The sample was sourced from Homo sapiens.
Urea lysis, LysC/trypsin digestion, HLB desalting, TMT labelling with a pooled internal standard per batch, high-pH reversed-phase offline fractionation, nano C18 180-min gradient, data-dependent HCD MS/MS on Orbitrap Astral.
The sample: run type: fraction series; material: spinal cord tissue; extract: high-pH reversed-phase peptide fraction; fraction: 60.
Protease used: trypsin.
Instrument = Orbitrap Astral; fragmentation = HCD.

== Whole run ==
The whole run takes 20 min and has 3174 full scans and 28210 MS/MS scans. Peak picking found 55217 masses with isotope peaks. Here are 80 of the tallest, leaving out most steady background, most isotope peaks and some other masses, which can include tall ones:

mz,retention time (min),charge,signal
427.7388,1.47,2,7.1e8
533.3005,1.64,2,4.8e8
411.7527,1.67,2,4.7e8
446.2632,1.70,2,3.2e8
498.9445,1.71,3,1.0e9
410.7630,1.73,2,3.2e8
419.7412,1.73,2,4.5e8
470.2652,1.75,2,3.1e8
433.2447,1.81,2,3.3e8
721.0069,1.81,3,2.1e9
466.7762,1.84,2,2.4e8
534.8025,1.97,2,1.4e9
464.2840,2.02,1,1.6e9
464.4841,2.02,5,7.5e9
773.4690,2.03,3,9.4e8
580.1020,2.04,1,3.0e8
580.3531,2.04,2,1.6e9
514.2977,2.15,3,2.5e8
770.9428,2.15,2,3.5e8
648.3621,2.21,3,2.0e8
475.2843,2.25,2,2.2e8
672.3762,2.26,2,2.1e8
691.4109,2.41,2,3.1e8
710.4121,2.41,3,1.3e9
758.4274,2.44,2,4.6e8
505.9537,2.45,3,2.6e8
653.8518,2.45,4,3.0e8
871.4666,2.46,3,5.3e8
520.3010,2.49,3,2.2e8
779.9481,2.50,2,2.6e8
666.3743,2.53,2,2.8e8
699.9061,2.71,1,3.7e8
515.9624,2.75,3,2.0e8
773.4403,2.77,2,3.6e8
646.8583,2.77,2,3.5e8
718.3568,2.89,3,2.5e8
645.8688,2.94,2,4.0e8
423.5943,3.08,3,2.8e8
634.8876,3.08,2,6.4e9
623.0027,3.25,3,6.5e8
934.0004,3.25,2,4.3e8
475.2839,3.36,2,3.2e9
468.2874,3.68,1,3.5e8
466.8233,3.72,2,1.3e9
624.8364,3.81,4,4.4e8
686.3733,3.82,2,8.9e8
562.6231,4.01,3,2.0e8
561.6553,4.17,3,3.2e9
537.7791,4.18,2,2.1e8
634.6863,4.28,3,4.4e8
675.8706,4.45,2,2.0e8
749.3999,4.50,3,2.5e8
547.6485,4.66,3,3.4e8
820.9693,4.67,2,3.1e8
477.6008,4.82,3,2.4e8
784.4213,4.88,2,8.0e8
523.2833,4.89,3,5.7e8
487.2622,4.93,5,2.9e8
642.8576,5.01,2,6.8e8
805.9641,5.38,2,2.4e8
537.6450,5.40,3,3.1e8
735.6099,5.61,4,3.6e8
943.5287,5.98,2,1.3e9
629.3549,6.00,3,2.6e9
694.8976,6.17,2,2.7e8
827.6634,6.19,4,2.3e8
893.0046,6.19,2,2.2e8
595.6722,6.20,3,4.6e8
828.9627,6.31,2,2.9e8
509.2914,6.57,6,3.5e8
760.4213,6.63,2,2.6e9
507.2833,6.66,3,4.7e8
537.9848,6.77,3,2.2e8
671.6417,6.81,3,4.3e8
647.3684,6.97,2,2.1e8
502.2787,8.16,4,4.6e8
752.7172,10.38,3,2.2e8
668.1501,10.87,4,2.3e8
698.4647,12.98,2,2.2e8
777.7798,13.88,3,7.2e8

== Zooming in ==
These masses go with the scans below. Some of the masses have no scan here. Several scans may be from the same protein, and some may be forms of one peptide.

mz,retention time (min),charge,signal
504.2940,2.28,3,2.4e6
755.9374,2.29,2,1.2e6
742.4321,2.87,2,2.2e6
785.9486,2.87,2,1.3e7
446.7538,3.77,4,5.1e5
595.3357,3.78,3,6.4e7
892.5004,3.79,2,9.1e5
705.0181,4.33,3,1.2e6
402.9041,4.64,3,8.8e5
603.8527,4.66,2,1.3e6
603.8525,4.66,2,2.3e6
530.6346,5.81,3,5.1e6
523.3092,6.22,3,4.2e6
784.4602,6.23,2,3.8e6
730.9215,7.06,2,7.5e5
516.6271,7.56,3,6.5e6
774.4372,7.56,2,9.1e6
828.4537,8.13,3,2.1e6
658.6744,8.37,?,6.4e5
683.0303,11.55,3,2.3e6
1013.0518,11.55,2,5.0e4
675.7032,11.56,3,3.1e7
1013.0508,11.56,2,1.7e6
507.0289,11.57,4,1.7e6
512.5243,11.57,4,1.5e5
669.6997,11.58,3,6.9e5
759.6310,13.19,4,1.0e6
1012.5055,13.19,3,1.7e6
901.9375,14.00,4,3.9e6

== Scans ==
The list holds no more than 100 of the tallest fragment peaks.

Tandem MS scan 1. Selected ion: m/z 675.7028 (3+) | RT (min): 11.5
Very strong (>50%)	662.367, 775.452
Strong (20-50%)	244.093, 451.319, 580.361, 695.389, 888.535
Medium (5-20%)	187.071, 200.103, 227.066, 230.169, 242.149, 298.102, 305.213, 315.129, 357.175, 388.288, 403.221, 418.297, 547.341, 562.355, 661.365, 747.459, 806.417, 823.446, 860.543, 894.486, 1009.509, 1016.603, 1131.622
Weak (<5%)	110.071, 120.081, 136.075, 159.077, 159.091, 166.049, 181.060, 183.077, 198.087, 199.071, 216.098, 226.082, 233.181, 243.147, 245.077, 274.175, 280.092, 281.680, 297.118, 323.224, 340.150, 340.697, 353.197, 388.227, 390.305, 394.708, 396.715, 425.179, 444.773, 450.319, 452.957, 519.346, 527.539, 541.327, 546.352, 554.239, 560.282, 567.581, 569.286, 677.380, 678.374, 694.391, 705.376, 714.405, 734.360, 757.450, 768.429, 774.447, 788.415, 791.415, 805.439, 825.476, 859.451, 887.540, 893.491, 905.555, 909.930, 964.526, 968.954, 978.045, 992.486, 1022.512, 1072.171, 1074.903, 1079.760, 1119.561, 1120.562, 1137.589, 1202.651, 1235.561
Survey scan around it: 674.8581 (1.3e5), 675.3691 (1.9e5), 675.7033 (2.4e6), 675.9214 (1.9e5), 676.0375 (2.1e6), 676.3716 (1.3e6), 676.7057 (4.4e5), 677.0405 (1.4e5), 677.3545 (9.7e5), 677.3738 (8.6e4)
Fragment annotation:
y1: 451.319
y2: 580.361
y3: 695.389
y4: 823.446
y5: 894.486
y6: 1009.509
y7²⁺: 569.286
b1: 418.297
b2: 547.341
b3: 662.367
b4: 775.452
b5: 888.535
b7: 1131.622
b8: 1202.651
y2-H2O: 562.355
y2-H2O²⁺: 281.680
y3-H2O: 677.380
y4-H2O: 805.439
y4-NH3: 806.417
y4-H2O²⁺: 403.221
y6-NH3: 992.486
y7-H2O: 1119.561
y7-H2O²⁺: 560.282
a1: 390.305
a2: 519.346
a4: 747.459
a5: 860.543
int(DA-CO): 159.077
int(DA): 187.071
int(AQ): 200.103
int(QD-CO): 216.098
int(ED-H2O): 227.066
int(LQ): 242.149
int(QD): 244.093
int(ED): 245.077
int(QDA): 315.129
int(LQD): 357.175
intact tag: 305.213
y7-H2O isotope: 1120.562
Likeliest peptide: (tmtpro)-LEDLLQDAQDEK(tmtpro) (high)
Source protein: Plectin (PLEC, Q15149)

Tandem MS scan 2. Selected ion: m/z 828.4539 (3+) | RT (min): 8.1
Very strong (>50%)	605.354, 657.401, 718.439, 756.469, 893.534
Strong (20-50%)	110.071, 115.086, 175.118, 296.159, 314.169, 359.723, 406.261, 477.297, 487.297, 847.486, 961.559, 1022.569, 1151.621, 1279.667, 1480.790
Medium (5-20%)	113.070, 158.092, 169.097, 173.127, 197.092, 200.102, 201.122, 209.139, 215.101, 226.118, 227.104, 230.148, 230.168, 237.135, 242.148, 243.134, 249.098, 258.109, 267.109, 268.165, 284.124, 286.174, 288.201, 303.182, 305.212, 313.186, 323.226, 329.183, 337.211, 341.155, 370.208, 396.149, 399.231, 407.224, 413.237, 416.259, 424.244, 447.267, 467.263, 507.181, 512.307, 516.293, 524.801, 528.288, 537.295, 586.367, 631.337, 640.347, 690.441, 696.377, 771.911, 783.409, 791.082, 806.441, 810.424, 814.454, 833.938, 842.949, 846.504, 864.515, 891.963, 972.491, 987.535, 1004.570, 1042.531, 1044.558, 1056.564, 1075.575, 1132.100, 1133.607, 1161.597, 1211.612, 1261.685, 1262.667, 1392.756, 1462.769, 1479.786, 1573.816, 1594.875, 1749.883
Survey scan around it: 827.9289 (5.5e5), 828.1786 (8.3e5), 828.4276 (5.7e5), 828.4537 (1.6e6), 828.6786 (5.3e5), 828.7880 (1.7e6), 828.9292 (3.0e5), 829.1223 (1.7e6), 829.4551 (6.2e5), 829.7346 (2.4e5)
Fragment annotation:
y1: 175.118
y2: 288.201
y3: 416.259
y4: 487.297
y5: 586.367
y6: 657.401
y7: 756.469
y8: 893.534
y8²⁺: 447.267
y9: 1022.569
y10: 1151.621
y11: 1279.667
y12: 1392.756
y13: 1479.786
b1: 406.261
b2: 477.297
b3: 605.354
b4: 718.439
b5: 847.486
y1-NH3: 158.092
y3-NH3: 399.231
y9-H2O: 1004.570
y10-H2O: 1133.607
y11-H2O²⁺: 631.337
y13-NH3: 1462.769
b7-NH3²⁺: 537.295
a4: 690.441
int(SL-CO): 173.127
int(AQ): 200.102
int(SL): 201.122
int(HV-CO): 209.139
int(HV): 237.135
int(QL): 242.148
int(LE): 243.134
int(EH-H2O): 249.098
int(QE): 258.109
int(EH): 267.109
int(AQL): 313.186
int(SLQ): 329.183
int(AVAQ): 370.208
int(EEH): 396.149
immonium H: 110.071
intact tag: 305.212
y13 isotope: 1480.790
Likeliest peptide: (tmtpro)-TAQLERSLQEEHVAVAQLR as its M+1 isotope (medium) / (tmtpro)-TAQLERSLQ(deam)EEHVAVAQLR (very low)
Deamidation and a 13C precursor both add about 1 Da.
Source protein: Plectin (PLEC, Q15149)

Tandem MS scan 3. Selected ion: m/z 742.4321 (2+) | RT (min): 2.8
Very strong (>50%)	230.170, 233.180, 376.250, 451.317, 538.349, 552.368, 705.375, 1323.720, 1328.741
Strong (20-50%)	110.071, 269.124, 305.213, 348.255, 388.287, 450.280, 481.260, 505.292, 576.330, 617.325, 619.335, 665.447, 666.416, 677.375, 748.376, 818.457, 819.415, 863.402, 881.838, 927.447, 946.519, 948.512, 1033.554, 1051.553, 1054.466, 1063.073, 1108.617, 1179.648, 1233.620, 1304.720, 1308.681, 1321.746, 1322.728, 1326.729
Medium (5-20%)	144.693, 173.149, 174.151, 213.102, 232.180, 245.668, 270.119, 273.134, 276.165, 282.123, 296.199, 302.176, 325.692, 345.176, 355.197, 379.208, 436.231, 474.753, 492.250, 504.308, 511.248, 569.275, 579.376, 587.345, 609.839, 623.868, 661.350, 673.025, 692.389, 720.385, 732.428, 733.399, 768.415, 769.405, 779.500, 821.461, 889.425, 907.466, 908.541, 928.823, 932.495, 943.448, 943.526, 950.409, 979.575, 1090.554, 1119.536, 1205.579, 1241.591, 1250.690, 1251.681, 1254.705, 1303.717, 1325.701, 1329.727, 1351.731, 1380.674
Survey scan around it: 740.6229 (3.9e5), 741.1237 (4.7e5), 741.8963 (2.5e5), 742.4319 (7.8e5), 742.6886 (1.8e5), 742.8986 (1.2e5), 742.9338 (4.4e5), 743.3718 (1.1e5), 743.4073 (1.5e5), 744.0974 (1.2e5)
Fragment annotation:
y1: 451.317
y2: 538.349
y3: 666.416
y4: 779.500
y5: 908.541
y6: 979.575
y7: 1108.617
b1: 376.250
b2: 505.292
b3: 576.330
b4: 705.375
b5: 818.457
b6: 946.519
b7: 1033.554
a1: 348.255
a4: 677.375
intact tag: 305.213
Likeliest peptide: (tmtpro)-AEAELQSK(tmtpro) (high)
Source protein: Plectin (PLEC, Q15149)

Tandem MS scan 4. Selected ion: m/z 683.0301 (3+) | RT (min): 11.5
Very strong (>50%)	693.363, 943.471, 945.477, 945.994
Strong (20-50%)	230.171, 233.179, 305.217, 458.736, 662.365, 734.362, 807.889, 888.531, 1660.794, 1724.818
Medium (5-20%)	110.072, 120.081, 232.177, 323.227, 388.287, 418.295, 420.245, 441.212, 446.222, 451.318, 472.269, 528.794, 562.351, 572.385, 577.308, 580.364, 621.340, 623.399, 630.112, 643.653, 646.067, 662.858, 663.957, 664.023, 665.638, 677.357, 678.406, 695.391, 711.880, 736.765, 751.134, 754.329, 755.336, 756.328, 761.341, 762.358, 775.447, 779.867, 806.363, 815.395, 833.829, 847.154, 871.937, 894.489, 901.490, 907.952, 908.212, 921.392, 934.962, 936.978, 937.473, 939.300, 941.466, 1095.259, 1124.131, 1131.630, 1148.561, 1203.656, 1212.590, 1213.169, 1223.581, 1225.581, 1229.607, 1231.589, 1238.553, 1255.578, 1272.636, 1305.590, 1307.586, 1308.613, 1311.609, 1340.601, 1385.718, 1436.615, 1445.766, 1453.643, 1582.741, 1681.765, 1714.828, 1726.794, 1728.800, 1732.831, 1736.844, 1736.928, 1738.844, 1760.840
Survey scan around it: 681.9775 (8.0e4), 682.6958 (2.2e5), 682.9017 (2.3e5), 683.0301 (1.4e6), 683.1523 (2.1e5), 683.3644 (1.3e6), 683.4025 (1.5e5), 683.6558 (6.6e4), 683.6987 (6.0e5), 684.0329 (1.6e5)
Against scan 1, this peptide measures about 21.98 Da heavier. Shared peaks include that scan's b1, b3, b4, b5, y1, y2, y3 and y5.
Fragment annotation:
y1: 451.318
y2: 580.364
y3: 695.391
y5: 894.489
y8: 1272.636
y9: 1385.718
y9²⁺: 693.363
y11²⁺: 815.395
b1: 418.295
b3: 662.365
b4: 775.447
b5: 888.531
y2-H2O: 562.351
prec-NH3³⁺: 677.357
Likeliest peptide: (tmtpro)-LEDLLQDAQDEK(tmtpro), carrying a sodium ion in place of a proton (+21.982 Da) at an undetermined site (fairly high)
Source protein: Plectin (PLEC, Q15149)

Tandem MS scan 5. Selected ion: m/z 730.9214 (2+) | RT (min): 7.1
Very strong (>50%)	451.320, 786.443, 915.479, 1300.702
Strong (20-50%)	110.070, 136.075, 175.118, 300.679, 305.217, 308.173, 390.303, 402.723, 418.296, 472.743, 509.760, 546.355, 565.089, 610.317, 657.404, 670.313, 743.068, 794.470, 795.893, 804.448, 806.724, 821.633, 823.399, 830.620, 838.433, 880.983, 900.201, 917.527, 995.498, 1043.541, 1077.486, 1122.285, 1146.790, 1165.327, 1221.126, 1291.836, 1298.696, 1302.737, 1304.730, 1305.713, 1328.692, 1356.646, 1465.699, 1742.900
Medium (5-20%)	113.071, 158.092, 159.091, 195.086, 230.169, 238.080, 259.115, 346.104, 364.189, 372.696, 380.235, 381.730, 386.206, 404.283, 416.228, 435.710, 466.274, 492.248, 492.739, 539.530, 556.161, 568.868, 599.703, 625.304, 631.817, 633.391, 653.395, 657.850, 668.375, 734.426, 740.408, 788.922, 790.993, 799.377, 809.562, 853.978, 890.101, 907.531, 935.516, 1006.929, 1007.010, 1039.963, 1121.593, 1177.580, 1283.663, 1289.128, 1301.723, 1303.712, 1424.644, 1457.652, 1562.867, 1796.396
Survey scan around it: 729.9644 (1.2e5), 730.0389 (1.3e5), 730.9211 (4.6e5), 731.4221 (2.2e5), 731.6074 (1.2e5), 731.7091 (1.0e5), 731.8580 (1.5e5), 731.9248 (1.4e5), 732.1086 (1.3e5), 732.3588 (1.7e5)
Fragment annotation:
y1: 175.118
y5: 657.404
y6: 786.443
y7: 915.479
y8: 1043.541
b1: 418.296
b2: 546.355
b4: 804.448
b5: 917.527
y1-NH3: 158.092
a1: 390.303
Likeliest peptide: (tmtpro)-IQEELQQLR (medium)
Source protein: Plectin (PLEC, Q15149), if the peptide is right

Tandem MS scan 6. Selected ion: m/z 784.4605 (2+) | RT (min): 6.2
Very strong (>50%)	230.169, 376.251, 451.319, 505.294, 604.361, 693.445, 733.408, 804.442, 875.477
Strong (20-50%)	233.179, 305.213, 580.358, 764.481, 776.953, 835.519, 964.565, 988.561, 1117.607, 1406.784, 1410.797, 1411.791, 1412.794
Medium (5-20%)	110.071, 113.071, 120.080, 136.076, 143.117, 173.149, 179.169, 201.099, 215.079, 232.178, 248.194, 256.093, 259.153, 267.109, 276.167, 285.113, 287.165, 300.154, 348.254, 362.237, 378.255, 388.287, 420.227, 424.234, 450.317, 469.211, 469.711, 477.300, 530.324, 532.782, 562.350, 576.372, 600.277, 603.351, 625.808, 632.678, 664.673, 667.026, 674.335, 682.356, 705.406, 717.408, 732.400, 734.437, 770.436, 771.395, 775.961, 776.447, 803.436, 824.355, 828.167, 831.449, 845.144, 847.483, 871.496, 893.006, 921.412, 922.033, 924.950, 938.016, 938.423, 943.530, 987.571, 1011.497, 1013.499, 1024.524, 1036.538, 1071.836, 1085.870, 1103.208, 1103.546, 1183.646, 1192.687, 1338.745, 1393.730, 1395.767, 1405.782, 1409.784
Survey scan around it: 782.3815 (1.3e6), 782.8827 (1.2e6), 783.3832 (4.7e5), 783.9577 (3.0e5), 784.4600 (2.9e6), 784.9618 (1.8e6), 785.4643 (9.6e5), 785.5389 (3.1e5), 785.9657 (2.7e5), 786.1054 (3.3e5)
Fragment annotation:
y1: 451.319
y2: 580.358
y3: 693.445
y4: 764.481
y5: 835.519
y6: 964.565
b1: 376.251
b2: 505.294
b3: 604.361
b4: 733.408
b5: 804.442
b6: 875.477
b7: 988.561
b8: 1117.607
y2-H2O: 562.350
a1: 348.254
a2: 477.300
a3: 576.372
a4: 705.406
a5: 776.447
a6: 847.483
int(VEA): 300.154
intact tag: 305.213
Likeliest peptide: (tmtpro)-AEVEAALEK(tmtpro) (high)
Source protein: Plectin (PLEC, Q15149)

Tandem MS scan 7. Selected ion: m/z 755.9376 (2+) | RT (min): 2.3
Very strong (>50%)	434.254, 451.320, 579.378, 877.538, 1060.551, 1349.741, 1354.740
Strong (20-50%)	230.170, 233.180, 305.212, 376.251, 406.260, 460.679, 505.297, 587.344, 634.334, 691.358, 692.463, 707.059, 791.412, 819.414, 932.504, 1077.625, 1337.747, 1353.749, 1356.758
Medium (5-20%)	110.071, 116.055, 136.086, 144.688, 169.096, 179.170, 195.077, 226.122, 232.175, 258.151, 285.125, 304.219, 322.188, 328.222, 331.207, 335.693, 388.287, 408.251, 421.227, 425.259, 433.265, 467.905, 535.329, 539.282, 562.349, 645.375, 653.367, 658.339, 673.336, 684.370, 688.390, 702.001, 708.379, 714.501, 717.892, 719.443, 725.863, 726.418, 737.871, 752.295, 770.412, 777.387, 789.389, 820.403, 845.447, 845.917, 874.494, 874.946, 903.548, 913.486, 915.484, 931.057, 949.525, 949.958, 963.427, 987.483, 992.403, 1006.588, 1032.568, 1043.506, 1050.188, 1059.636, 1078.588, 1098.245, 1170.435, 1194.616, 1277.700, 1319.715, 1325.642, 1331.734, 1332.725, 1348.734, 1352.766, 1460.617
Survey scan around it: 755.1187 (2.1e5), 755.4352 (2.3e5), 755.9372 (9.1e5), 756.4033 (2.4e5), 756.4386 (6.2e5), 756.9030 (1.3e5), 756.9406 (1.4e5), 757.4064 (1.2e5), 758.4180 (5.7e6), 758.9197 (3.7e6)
Fragment annotation:
y1: 451.320
y2: 579.378
y3: 692.463
y5: 877.538
y6: 1006.588
y7: 1077.625
b1: 434.254
b2: 505.297
b3: 634.334
b4: 691.358
b5: 819.414
b6: 932.504
b7: 1060.551
y2-NH3: 562.349
b4-H2O: 673.336
b6-NH3: 915.484
a1: 406.260
a7: 1032.568
intact tag: 305.212
Likeliest peptide: (tmtpro)-EAEGQLQK(tmtpro) (high)
Source protein: Plectin (PLEC, Q15149)

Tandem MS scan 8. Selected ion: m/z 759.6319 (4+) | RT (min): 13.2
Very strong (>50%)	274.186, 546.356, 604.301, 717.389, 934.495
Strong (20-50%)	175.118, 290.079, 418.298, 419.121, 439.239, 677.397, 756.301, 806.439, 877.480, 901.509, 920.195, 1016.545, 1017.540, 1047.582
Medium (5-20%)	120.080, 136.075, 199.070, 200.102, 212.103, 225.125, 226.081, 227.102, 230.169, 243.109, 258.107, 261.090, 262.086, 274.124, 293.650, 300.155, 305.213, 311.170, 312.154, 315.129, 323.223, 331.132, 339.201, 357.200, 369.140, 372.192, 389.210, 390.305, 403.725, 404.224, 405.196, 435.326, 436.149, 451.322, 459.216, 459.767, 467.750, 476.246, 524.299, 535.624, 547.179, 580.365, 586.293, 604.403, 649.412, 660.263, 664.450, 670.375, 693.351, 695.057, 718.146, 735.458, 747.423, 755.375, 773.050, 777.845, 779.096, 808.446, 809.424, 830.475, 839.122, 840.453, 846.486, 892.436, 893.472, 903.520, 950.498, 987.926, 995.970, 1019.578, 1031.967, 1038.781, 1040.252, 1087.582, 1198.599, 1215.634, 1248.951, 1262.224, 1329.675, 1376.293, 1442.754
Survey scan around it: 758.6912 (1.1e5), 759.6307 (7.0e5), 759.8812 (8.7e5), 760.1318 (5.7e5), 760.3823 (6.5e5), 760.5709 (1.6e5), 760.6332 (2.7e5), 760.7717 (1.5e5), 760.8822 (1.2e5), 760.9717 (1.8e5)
Fragment annotation:
y1: 175.118
y2: 274.186
y3: 389.210
y4: 476.246
y5: 604.301
y6: 717.389
y7: 830.475
y8: 901.509
y9: 1016.545
y10: 1087.582
y11: 1215.634
y12: 1329.675
y13: 1442.754
b1: 418.298
b2: 546.356
b3: 677.397
b4: 806.439
b5: 877.480
b6: 934.495
b7: 1047.582
y3-NH3: 372.192
y4-NH3: 459.216
y5-H2O: 586.293
y5-H2O²⁺: 293.650
y11-NH3: 1198.599
a1: 390.305
a3: 649.412
prec-NH3⁴⁺: 755.375
int(QA): 200.102
int(NQ): 243.109
int(EQ): 258.107
int(ME): 261.090
int(C(cam)E-CO): 262.086
int(LC(cam)): 274.124
int(C(cam)E): 290.079
int(DAL): 300.155
int(QAD): 315.129
int(C(cam)EE): 419.121
int(C(cam)EEQ): 547.179
intact tag: 305.213
Likeliest peptide: (tmtpro)-LQMEAGLC(cam)EEQLNQADALLQSDVR (high)
Source protein: Plectin (PLEC, Q15149)

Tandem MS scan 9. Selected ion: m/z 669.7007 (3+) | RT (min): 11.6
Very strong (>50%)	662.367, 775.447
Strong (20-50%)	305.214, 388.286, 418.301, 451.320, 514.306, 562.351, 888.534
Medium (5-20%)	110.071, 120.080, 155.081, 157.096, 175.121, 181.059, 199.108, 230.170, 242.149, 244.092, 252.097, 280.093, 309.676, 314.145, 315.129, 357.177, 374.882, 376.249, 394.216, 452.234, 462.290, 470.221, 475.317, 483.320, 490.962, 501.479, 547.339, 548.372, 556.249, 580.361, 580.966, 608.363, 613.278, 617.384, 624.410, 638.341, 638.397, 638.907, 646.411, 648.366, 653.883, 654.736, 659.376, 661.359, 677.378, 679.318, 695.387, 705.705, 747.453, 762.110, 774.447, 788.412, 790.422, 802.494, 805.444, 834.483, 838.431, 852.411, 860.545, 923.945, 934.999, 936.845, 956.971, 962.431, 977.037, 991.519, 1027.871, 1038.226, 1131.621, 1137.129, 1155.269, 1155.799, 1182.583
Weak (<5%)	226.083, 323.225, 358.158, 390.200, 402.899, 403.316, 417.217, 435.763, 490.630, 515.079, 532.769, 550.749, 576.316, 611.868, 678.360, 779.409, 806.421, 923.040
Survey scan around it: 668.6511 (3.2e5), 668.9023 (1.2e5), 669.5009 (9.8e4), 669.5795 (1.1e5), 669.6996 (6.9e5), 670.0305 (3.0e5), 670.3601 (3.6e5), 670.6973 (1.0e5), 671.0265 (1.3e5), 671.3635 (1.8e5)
Fragment annotation: no assignments
Likeliest peptide: none found

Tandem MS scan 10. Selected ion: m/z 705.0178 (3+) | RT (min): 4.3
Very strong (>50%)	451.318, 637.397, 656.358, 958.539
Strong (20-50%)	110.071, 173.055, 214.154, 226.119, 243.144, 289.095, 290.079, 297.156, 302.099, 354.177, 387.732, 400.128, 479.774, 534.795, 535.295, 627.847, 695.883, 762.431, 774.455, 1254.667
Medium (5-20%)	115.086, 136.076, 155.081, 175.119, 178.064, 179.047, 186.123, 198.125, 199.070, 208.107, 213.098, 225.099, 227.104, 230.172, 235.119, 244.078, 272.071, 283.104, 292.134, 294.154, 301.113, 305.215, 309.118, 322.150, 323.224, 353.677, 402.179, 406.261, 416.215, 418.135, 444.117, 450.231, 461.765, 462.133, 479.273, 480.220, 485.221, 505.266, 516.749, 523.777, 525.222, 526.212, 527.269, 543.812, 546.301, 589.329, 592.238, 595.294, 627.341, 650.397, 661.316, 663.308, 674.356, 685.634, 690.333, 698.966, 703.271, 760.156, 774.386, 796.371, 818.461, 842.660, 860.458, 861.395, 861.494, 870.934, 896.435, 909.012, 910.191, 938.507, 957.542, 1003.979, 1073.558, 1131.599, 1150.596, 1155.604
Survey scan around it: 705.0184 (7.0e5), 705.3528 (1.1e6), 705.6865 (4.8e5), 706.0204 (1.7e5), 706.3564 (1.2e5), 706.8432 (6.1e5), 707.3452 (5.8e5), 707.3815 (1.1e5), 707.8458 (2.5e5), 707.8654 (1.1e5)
Fragment annotation:
y1: 451.318
y2: 637.397
y3: 774.455
y3²⁺: 387.732
y4: 861.494
y5: 958.539
y5²⁺: 479.774
y8²⁺: 627.847
y9²⁺: 656.358
y11²⁺: 762.431
b2: 173.055
b3: 302.099
b6: 703.271
y6-H2O²⁺: 534.795
b4-H2O: 444.117
int(GP): 155.081
int(QP-CO): 198.125
int(SH): 225.099
int(QP): 226.119
int(EC(cam)-H2O): 272.071
int(C(cam)Q): 289.095
int(EC(cam)): 290.079
int(PAQ): 297.156
int(PSH): 322.150
int(GPAQ): 354.177
int(EC(cam)Q-H2O): 400.128
int(C(cam)QL): 402.179
int(EC(cam)Q): 418.135
immonium H: 110.071
intact tag: 305.215
Likeliest peptide: GDEC(cam)QLVGPAQPSHWK(tmtpro) (high)
Source protein: Plectin (PLEC, Q15149)

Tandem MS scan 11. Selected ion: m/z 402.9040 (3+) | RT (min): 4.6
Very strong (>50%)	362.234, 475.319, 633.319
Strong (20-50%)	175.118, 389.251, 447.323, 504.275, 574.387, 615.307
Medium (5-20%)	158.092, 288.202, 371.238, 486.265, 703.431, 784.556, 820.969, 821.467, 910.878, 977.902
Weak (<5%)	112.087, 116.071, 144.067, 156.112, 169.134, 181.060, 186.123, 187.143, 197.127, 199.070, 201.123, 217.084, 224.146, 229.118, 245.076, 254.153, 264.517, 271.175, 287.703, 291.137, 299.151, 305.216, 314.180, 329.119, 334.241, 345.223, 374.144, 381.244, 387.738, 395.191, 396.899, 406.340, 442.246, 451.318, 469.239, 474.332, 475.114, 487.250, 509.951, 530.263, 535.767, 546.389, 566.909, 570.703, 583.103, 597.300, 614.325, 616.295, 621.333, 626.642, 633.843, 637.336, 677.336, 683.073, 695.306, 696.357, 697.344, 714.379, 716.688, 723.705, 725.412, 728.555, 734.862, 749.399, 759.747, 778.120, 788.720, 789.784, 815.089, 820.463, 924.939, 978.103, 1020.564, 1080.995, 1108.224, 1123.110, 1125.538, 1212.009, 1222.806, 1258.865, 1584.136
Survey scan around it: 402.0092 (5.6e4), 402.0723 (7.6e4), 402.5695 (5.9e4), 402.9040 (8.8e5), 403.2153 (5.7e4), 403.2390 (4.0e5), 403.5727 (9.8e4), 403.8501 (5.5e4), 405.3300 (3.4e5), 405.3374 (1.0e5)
Fragment annotation:
y1: 175.118
y2: 288.202
y3: 389.251
y4: 504.275
y5: 633.319
b1: 362.234
b2: 475.319
b3: 574.387
b4: 703.431
y1-NH3: 158.092
y2-NH3: 271.175
y3-H2O: 371.238
y3-H2O²⁺: 186.123
y4-H2O: 486.265
y4-NH3: 487.250
y5-H2O: 615.307
y5-NH3: 616.295
y6-H2O: 714.379
a1: 334.241
a2: 447.323
a3: 546.389
prec-H2O³⁺: 396.899
int(VE-CO): 201.123
int(VE): 229.118
int(ED): 245.076
immonium R-NH3: 112.087
intact tag: 305.216
Likeliest peptide: (tmtpro)-GLVEDTLR (high)
Source protein: Plectin (PLEC, Q15149)

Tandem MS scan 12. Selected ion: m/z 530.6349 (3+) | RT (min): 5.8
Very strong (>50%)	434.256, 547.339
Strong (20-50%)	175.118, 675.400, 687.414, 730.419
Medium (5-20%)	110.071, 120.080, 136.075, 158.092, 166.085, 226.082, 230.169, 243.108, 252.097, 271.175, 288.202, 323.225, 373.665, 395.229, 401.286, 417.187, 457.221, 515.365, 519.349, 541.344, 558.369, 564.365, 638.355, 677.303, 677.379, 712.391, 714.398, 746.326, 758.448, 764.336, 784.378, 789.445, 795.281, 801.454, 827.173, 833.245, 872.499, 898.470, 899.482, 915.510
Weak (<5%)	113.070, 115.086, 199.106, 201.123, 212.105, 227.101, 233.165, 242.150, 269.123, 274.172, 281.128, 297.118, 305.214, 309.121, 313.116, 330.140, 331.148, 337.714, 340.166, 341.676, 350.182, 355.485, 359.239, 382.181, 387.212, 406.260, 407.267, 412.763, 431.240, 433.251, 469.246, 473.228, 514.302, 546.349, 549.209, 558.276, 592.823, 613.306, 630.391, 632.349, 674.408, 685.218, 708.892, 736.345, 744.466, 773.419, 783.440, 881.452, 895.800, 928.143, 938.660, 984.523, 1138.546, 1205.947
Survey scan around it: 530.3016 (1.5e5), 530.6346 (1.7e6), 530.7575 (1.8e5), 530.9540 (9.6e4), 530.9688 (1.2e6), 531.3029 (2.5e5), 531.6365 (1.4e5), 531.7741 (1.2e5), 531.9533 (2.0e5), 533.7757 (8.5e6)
Fragment annotation:
y1: 175.118
y2: 288.202
y3: 401.286
y4: 558.369
y6: 730.419
y7: 801.454
b1: 434.256
b2: 547.339
b3: 675.400
b4: 789.445
y1-NH3: 158.092
y2-NH3: 271.175
y4-NH3: 541.344
y7-H2O: 783.440
y8-NH3: 898.470
b6-H2O: 899.482
a1: 406.260
a2: 519.349
int(LQ): 242.150
int(QN): 243.108
int(GDR(cit)): 330.140
intact tag: 305.214
Likeliest peptide: (tmtpro)-ELQNAGDR(cit)LLR (fairly high)
Source protein: Plectin (PLEC, Q15149)

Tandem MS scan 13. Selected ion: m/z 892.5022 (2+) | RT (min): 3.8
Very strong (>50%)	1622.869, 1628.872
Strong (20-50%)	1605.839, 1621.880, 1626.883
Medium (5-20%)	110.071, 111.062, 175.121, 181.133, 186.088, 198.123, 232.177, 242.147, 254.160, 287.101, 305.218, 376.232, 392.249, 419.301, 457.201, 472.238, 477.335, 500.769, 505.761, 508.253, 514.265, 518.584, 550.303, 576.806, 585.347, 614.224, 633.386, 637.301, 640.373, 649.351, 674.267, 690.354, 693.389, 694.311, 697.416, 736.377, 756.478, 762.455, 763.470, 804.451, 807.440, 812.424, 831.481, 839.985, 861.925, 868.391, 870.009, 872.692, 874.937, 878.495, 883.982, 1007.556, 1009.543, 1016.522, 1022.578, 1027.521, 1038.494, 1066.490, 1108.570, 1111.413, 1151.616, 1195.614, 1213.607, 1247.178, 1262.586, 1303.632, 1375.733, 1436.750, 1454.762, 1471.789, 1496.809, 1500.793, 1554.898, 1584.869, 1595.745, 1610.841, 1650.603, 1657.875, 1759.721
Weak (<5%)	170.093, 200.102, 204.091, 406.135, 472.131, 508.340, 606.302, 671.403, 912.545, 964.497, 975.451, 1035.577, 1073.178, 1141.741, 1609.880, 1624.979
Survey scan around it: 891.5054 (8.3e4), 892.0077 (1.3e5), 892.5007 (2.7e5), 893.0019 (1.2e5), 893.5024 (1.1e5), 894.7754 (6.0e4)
Fragment annotation:
y1: 175.121
y7: 756.478
y9: 1022.578
y10: 1151.616
b1: 392.249
b3: 633.386
b9²⁺: 649.351
b11: 1496.809
b12: 1609.880
y6-NH3: 640.373
y12-NH3: 1375.733
b6-H2O²⁺: 505.761
a2: 477.335
prec-NH3²⁺: 883.982
immonium H: 110.071
intact tag: 305.218
Likeliest peptide: (tmtpro)-SLQEEHVAVAQLR (high)
Source protein: Plectin (PLEC, Q15149)

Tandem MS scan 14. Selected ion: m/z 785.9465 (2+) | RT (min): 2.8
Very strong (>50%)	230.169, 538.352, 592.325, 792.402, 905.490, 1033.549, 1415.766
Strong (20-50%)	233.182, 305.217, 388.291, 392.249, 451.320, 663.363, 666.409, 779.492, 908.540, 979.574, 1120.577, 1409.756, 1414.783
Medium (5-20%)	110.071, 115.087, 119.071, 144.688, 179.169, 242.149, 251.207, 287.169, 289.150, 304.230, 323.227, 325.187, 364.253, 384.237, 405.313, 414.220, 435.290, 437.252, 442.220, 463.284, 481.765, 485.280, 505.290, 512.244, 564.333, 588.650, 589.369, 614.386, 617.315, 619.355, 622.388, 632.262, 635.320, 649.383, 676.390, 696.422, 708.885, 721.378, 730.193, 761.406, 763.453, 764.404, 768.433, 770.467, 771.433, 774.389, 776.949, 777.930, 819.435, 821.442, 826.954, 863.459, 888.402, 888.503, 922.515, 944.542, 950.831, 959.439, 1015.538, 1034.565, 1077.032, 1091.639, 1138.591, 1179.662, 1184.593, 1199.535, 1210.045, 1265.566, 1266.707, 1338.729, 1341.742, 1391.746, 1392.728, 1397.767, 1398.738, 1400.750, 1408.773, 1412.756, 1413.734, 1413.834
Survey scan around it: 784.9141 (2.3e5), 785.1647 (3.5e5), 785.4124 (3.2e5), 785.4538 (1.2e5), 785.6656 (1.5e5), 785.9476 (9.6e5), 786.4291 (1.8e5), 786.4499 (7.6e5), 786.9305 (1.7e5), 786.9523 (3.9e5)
Relative to scan 3, this peptide measures about 87.03 Da heavier. The two peak together, so the shorter may have broken off the longer in the ion source. Recurring here: that scan's y1, y2, y3, y4, y5 and y6. Shifted by that mass: scan 3's b1 to 463.284 (b2 here), b2 to 592.325 (b3 here), b3 to 663.363 (b4 here), b4 to 792.402 (b5 here), b5 to 905.490 (b6 here).
Fragment annotation:
y1: 451.320
y2: 538.352
y3: 666.409
y4: 779.492
y5: 908.540
y6: 979.574
y8: 1179.662
b1: 392.249
b2: 463.284
b3: 592.325
b4: 663.363
b5: 792.402
b6: 905.490
b7: 1033.549
b8: 1120.577
y3-NH3: 649.383
b5-H2O: 774.389
b7-H2O: 1015.538
a1: 364.253
a2: 435.290
a3: 564.333
prec-H2O²⁺: 776.949
intact tag: 305.217
Likeliest peptide: (tmtpro)-SAEAELQSK(tmtpro) (high)
Source protein: Plectin (PLEC, Q15149)

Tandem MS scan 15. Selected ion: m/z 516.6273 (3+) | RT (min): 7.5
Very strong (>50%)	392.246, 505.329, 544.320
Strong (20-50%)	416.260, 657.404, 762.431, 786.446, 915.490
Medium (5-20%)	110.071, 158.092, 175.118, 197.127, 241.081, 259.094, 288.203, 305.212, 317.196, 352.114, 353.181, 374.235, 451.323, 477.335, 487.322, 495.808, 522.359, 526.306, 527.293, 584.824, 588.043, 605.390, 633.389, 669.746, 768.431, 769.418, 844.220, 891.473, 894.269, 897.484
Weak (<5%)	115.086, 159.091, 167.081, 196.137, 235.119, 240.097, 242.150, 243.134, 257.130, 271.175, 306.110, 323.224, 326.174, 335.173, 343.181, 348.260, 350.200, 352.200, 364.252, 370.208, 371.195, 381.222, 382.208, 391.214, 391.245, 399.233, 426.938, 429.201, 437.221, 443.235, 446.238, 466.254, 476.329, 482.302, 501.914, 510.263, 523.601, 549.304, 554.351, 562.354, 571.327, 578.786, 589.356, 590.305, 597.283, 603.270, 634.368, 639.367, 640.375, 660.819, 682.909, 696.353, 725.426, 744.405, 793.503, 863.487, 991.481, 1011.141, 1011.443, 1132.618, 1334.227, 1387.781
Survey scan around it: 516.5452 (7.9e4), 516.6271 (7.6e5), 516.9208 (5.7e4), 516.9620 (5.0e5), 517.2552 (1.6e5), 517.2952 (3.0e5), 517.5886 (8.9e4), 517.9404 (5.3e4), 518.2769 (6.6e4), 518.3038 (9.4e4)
Fragment annotation:
y1: 175.118
y2: 288.203
y3: 416.260
y4: 544.320
y5: 657.404
y6: 786.446
y7: 915.490
b1: 392.246
b2: 505.329
b3: 633.389
b4: 762.431
b5: 891.473
b7: 1132.618
y1-NH3: 158.092
y2-NH3: 271.175
y3-NH3: 399.233
y4-H2O: 526.306
y4-NH3: 527.293
y5-NH3: 640.375
y6-H2O: 768.431
y6-NH3: 769.418
y7-H2O: 897.484
b2-H2O: 487.322
a1: 364.252
a2: 477.335
a3: 605.390
int(EE-H2O): 241.081
int(IQ): 242.150
int(EL): 243.134
int(EE): 259.094
int(IQE-H2O): 353.181
int(LQQ): 370.208
int(IQE): 371.195
intact tag: 305.212
Likeliest peptide: (tmtpro)-SIQEELQQLR (high)
Source protein: Plectin (PLEC, Q15149)

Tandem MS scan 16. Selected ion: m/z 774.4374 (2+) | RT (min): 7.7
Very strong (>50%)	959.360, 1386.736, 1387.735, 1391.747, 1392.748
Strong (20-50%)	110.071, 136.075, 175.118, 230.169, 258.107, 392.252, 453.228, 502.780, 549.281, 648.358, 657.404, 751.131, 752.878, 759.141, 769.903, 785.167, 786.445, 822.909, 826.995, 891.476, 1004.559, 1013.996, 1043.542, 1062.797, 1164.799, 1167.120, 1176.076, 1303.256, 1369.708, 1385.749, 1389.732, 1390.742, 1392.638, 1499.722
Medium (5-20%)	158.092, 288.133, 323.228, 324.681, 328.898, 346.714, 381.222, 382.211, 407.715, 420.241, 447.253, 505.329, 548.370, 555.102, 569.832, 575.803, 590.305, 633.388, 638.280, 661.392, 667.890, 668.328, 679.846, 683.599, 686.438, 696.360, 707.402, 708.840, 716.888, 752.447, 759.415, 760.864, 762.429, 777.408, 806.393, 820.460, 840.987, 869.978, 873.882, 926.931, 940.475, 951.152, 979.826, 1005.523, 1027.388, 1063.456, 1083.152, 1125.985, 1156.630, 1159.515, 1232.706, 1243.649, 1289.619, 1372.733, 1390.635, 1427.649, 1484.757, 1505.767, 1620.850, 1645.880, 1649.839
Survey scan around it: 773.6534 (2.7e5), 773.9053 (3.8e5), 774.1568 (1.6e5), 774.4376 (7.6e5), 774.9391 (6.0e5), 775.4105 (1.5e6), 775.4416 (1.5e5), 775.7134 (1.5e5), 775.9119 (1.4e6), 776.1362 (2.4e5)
The same neutral mass as scan 15, at another charge and at about the same time. The peaks in common include that scan's b2, b3, b4, b5, y1, y5 and y6.
Fragment annotation:
y1: 175.118
y5: 657.404
y6: 786.445
y8: 1043.542
y9: 1156.630
b2: 505.329
b3: 633.388
b4: 762.429
b5: 891.476
b6: 1004.559
y1-NH3: 158.092
b8-NH3: 1243.649
Likeliest peptide: (tmtpro)-SIQEELQQLR (fairly high)
Source protein: Plectin (PLEC, Q15149)

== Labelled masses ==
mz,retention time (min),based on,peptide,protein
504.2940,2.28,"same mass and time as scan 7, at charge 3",(tmtpro)-EAEGQLQK(tmtpro),PLEC
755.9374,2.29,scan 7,(tmtpro)-EAEGQLQK(tmtpro),PLEC
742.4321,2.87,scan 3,(tmtpro)-AEAELQSK(tmtpro),PLEC
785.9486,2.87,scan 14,(tmtpro)-SAEAELQSK(tmtpro),PLEC
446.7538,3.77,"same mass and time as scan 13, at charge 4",(tmtpro)-SLQEEHVAVAQLR,PLEC
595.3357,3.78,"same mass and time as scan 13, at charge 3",(tmtpro)-SLQEEHVAVAQLR,PLEC
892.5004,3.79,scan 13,(tmtpro)-SLQEEHVAVAQLR,PLEC
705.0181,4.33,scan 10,GDEC(cam)QLVGPAQPSHWK(tmtpro),PLEC
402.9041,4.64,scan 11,(tmtpro)-GLVEDTLR,PLEC
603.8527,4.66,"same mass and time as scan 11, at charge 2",(tmtpro)-GLVEDTLR,PLEC
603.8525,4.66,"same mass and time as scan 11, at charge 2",(tmtpro)-GLVEDTLR,PLEC
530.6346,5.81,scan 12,(tmtpro)-ELQNAGDR(cit)LLR,PLEC
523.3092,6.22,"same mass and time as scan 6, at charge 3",(tmtpro)-AEVEAALEK(tmtpro),PLEC
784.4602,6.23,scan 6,(tmtpro)-AEVEAALEK(tmtpro),PLEC
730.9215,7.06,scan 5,(tmtpro)-IQEELQQLR (uncertain),"PLEC, if the peptide is right"
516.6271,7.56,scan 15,(tmtpro)-SIQEELQQLR,PLEC
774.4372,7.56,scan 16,(tmtpro)-SIQEELQQLR,PLEC
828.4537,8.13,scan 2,(tmtpro)-TAQLERSLQEEHVAVAQLR as its M+1 isotope (uncertain),PLEC
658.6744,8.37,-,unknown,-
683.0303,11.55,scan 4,"(tmtpro)-LEDLLQDAQDEK(tmtpro) and a sodium ion in place of a proton (+21.982 Da), position not fixed by the fragments",PLEC
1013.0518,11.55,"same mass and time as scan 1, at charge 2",(tmtpro)-LEDLLQDAQDEK(tmtpro),PLEC
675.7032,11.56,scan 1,(tmtpro)-LEDLLQDAQDEK(tmtpro),PLEC
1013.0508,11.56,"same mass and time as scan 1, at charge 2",(tmtpro)-LEDLLQDAQDEK(tmtpro),PLEC
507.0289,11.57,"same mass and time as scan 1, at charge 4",(tmtpro)-LEDLLQDAQDEK(tmtpro),PLEC
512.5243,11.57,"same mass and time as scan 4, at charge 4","(tmtpro)-LEDLLQDAQDEK(tmtpro), carrying a sodium ion in place of a proton (+21.982 Da) at an undetermined site",PLEC
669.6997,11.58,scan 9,unknown,-
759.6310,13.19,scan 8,(tmtpro)-LQMEAGLC(cam)EEQLNQADALLQSDVR,PLEC
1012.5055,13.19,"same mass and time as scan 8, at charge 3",(tmtpro)-LQMEAGLC(cam)EEQLNQADALLQSDVR,PLEC
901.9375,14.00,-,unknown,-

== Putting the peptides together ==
- Scans 1, 2, 3, 4, 6, 7, 8, 10, 11, 12, 13, 14, 15 and 16: 12 peptides of Plectin (PLEC, Q15149). These scans cover residues 538-561, 811-821, 870-877, 897-908, 962-977, 1500-1508, 1554-1563, 1710-1718, 1726-1744 and 2048-2055 of its 4684 residues. Scan 5 may belong here too.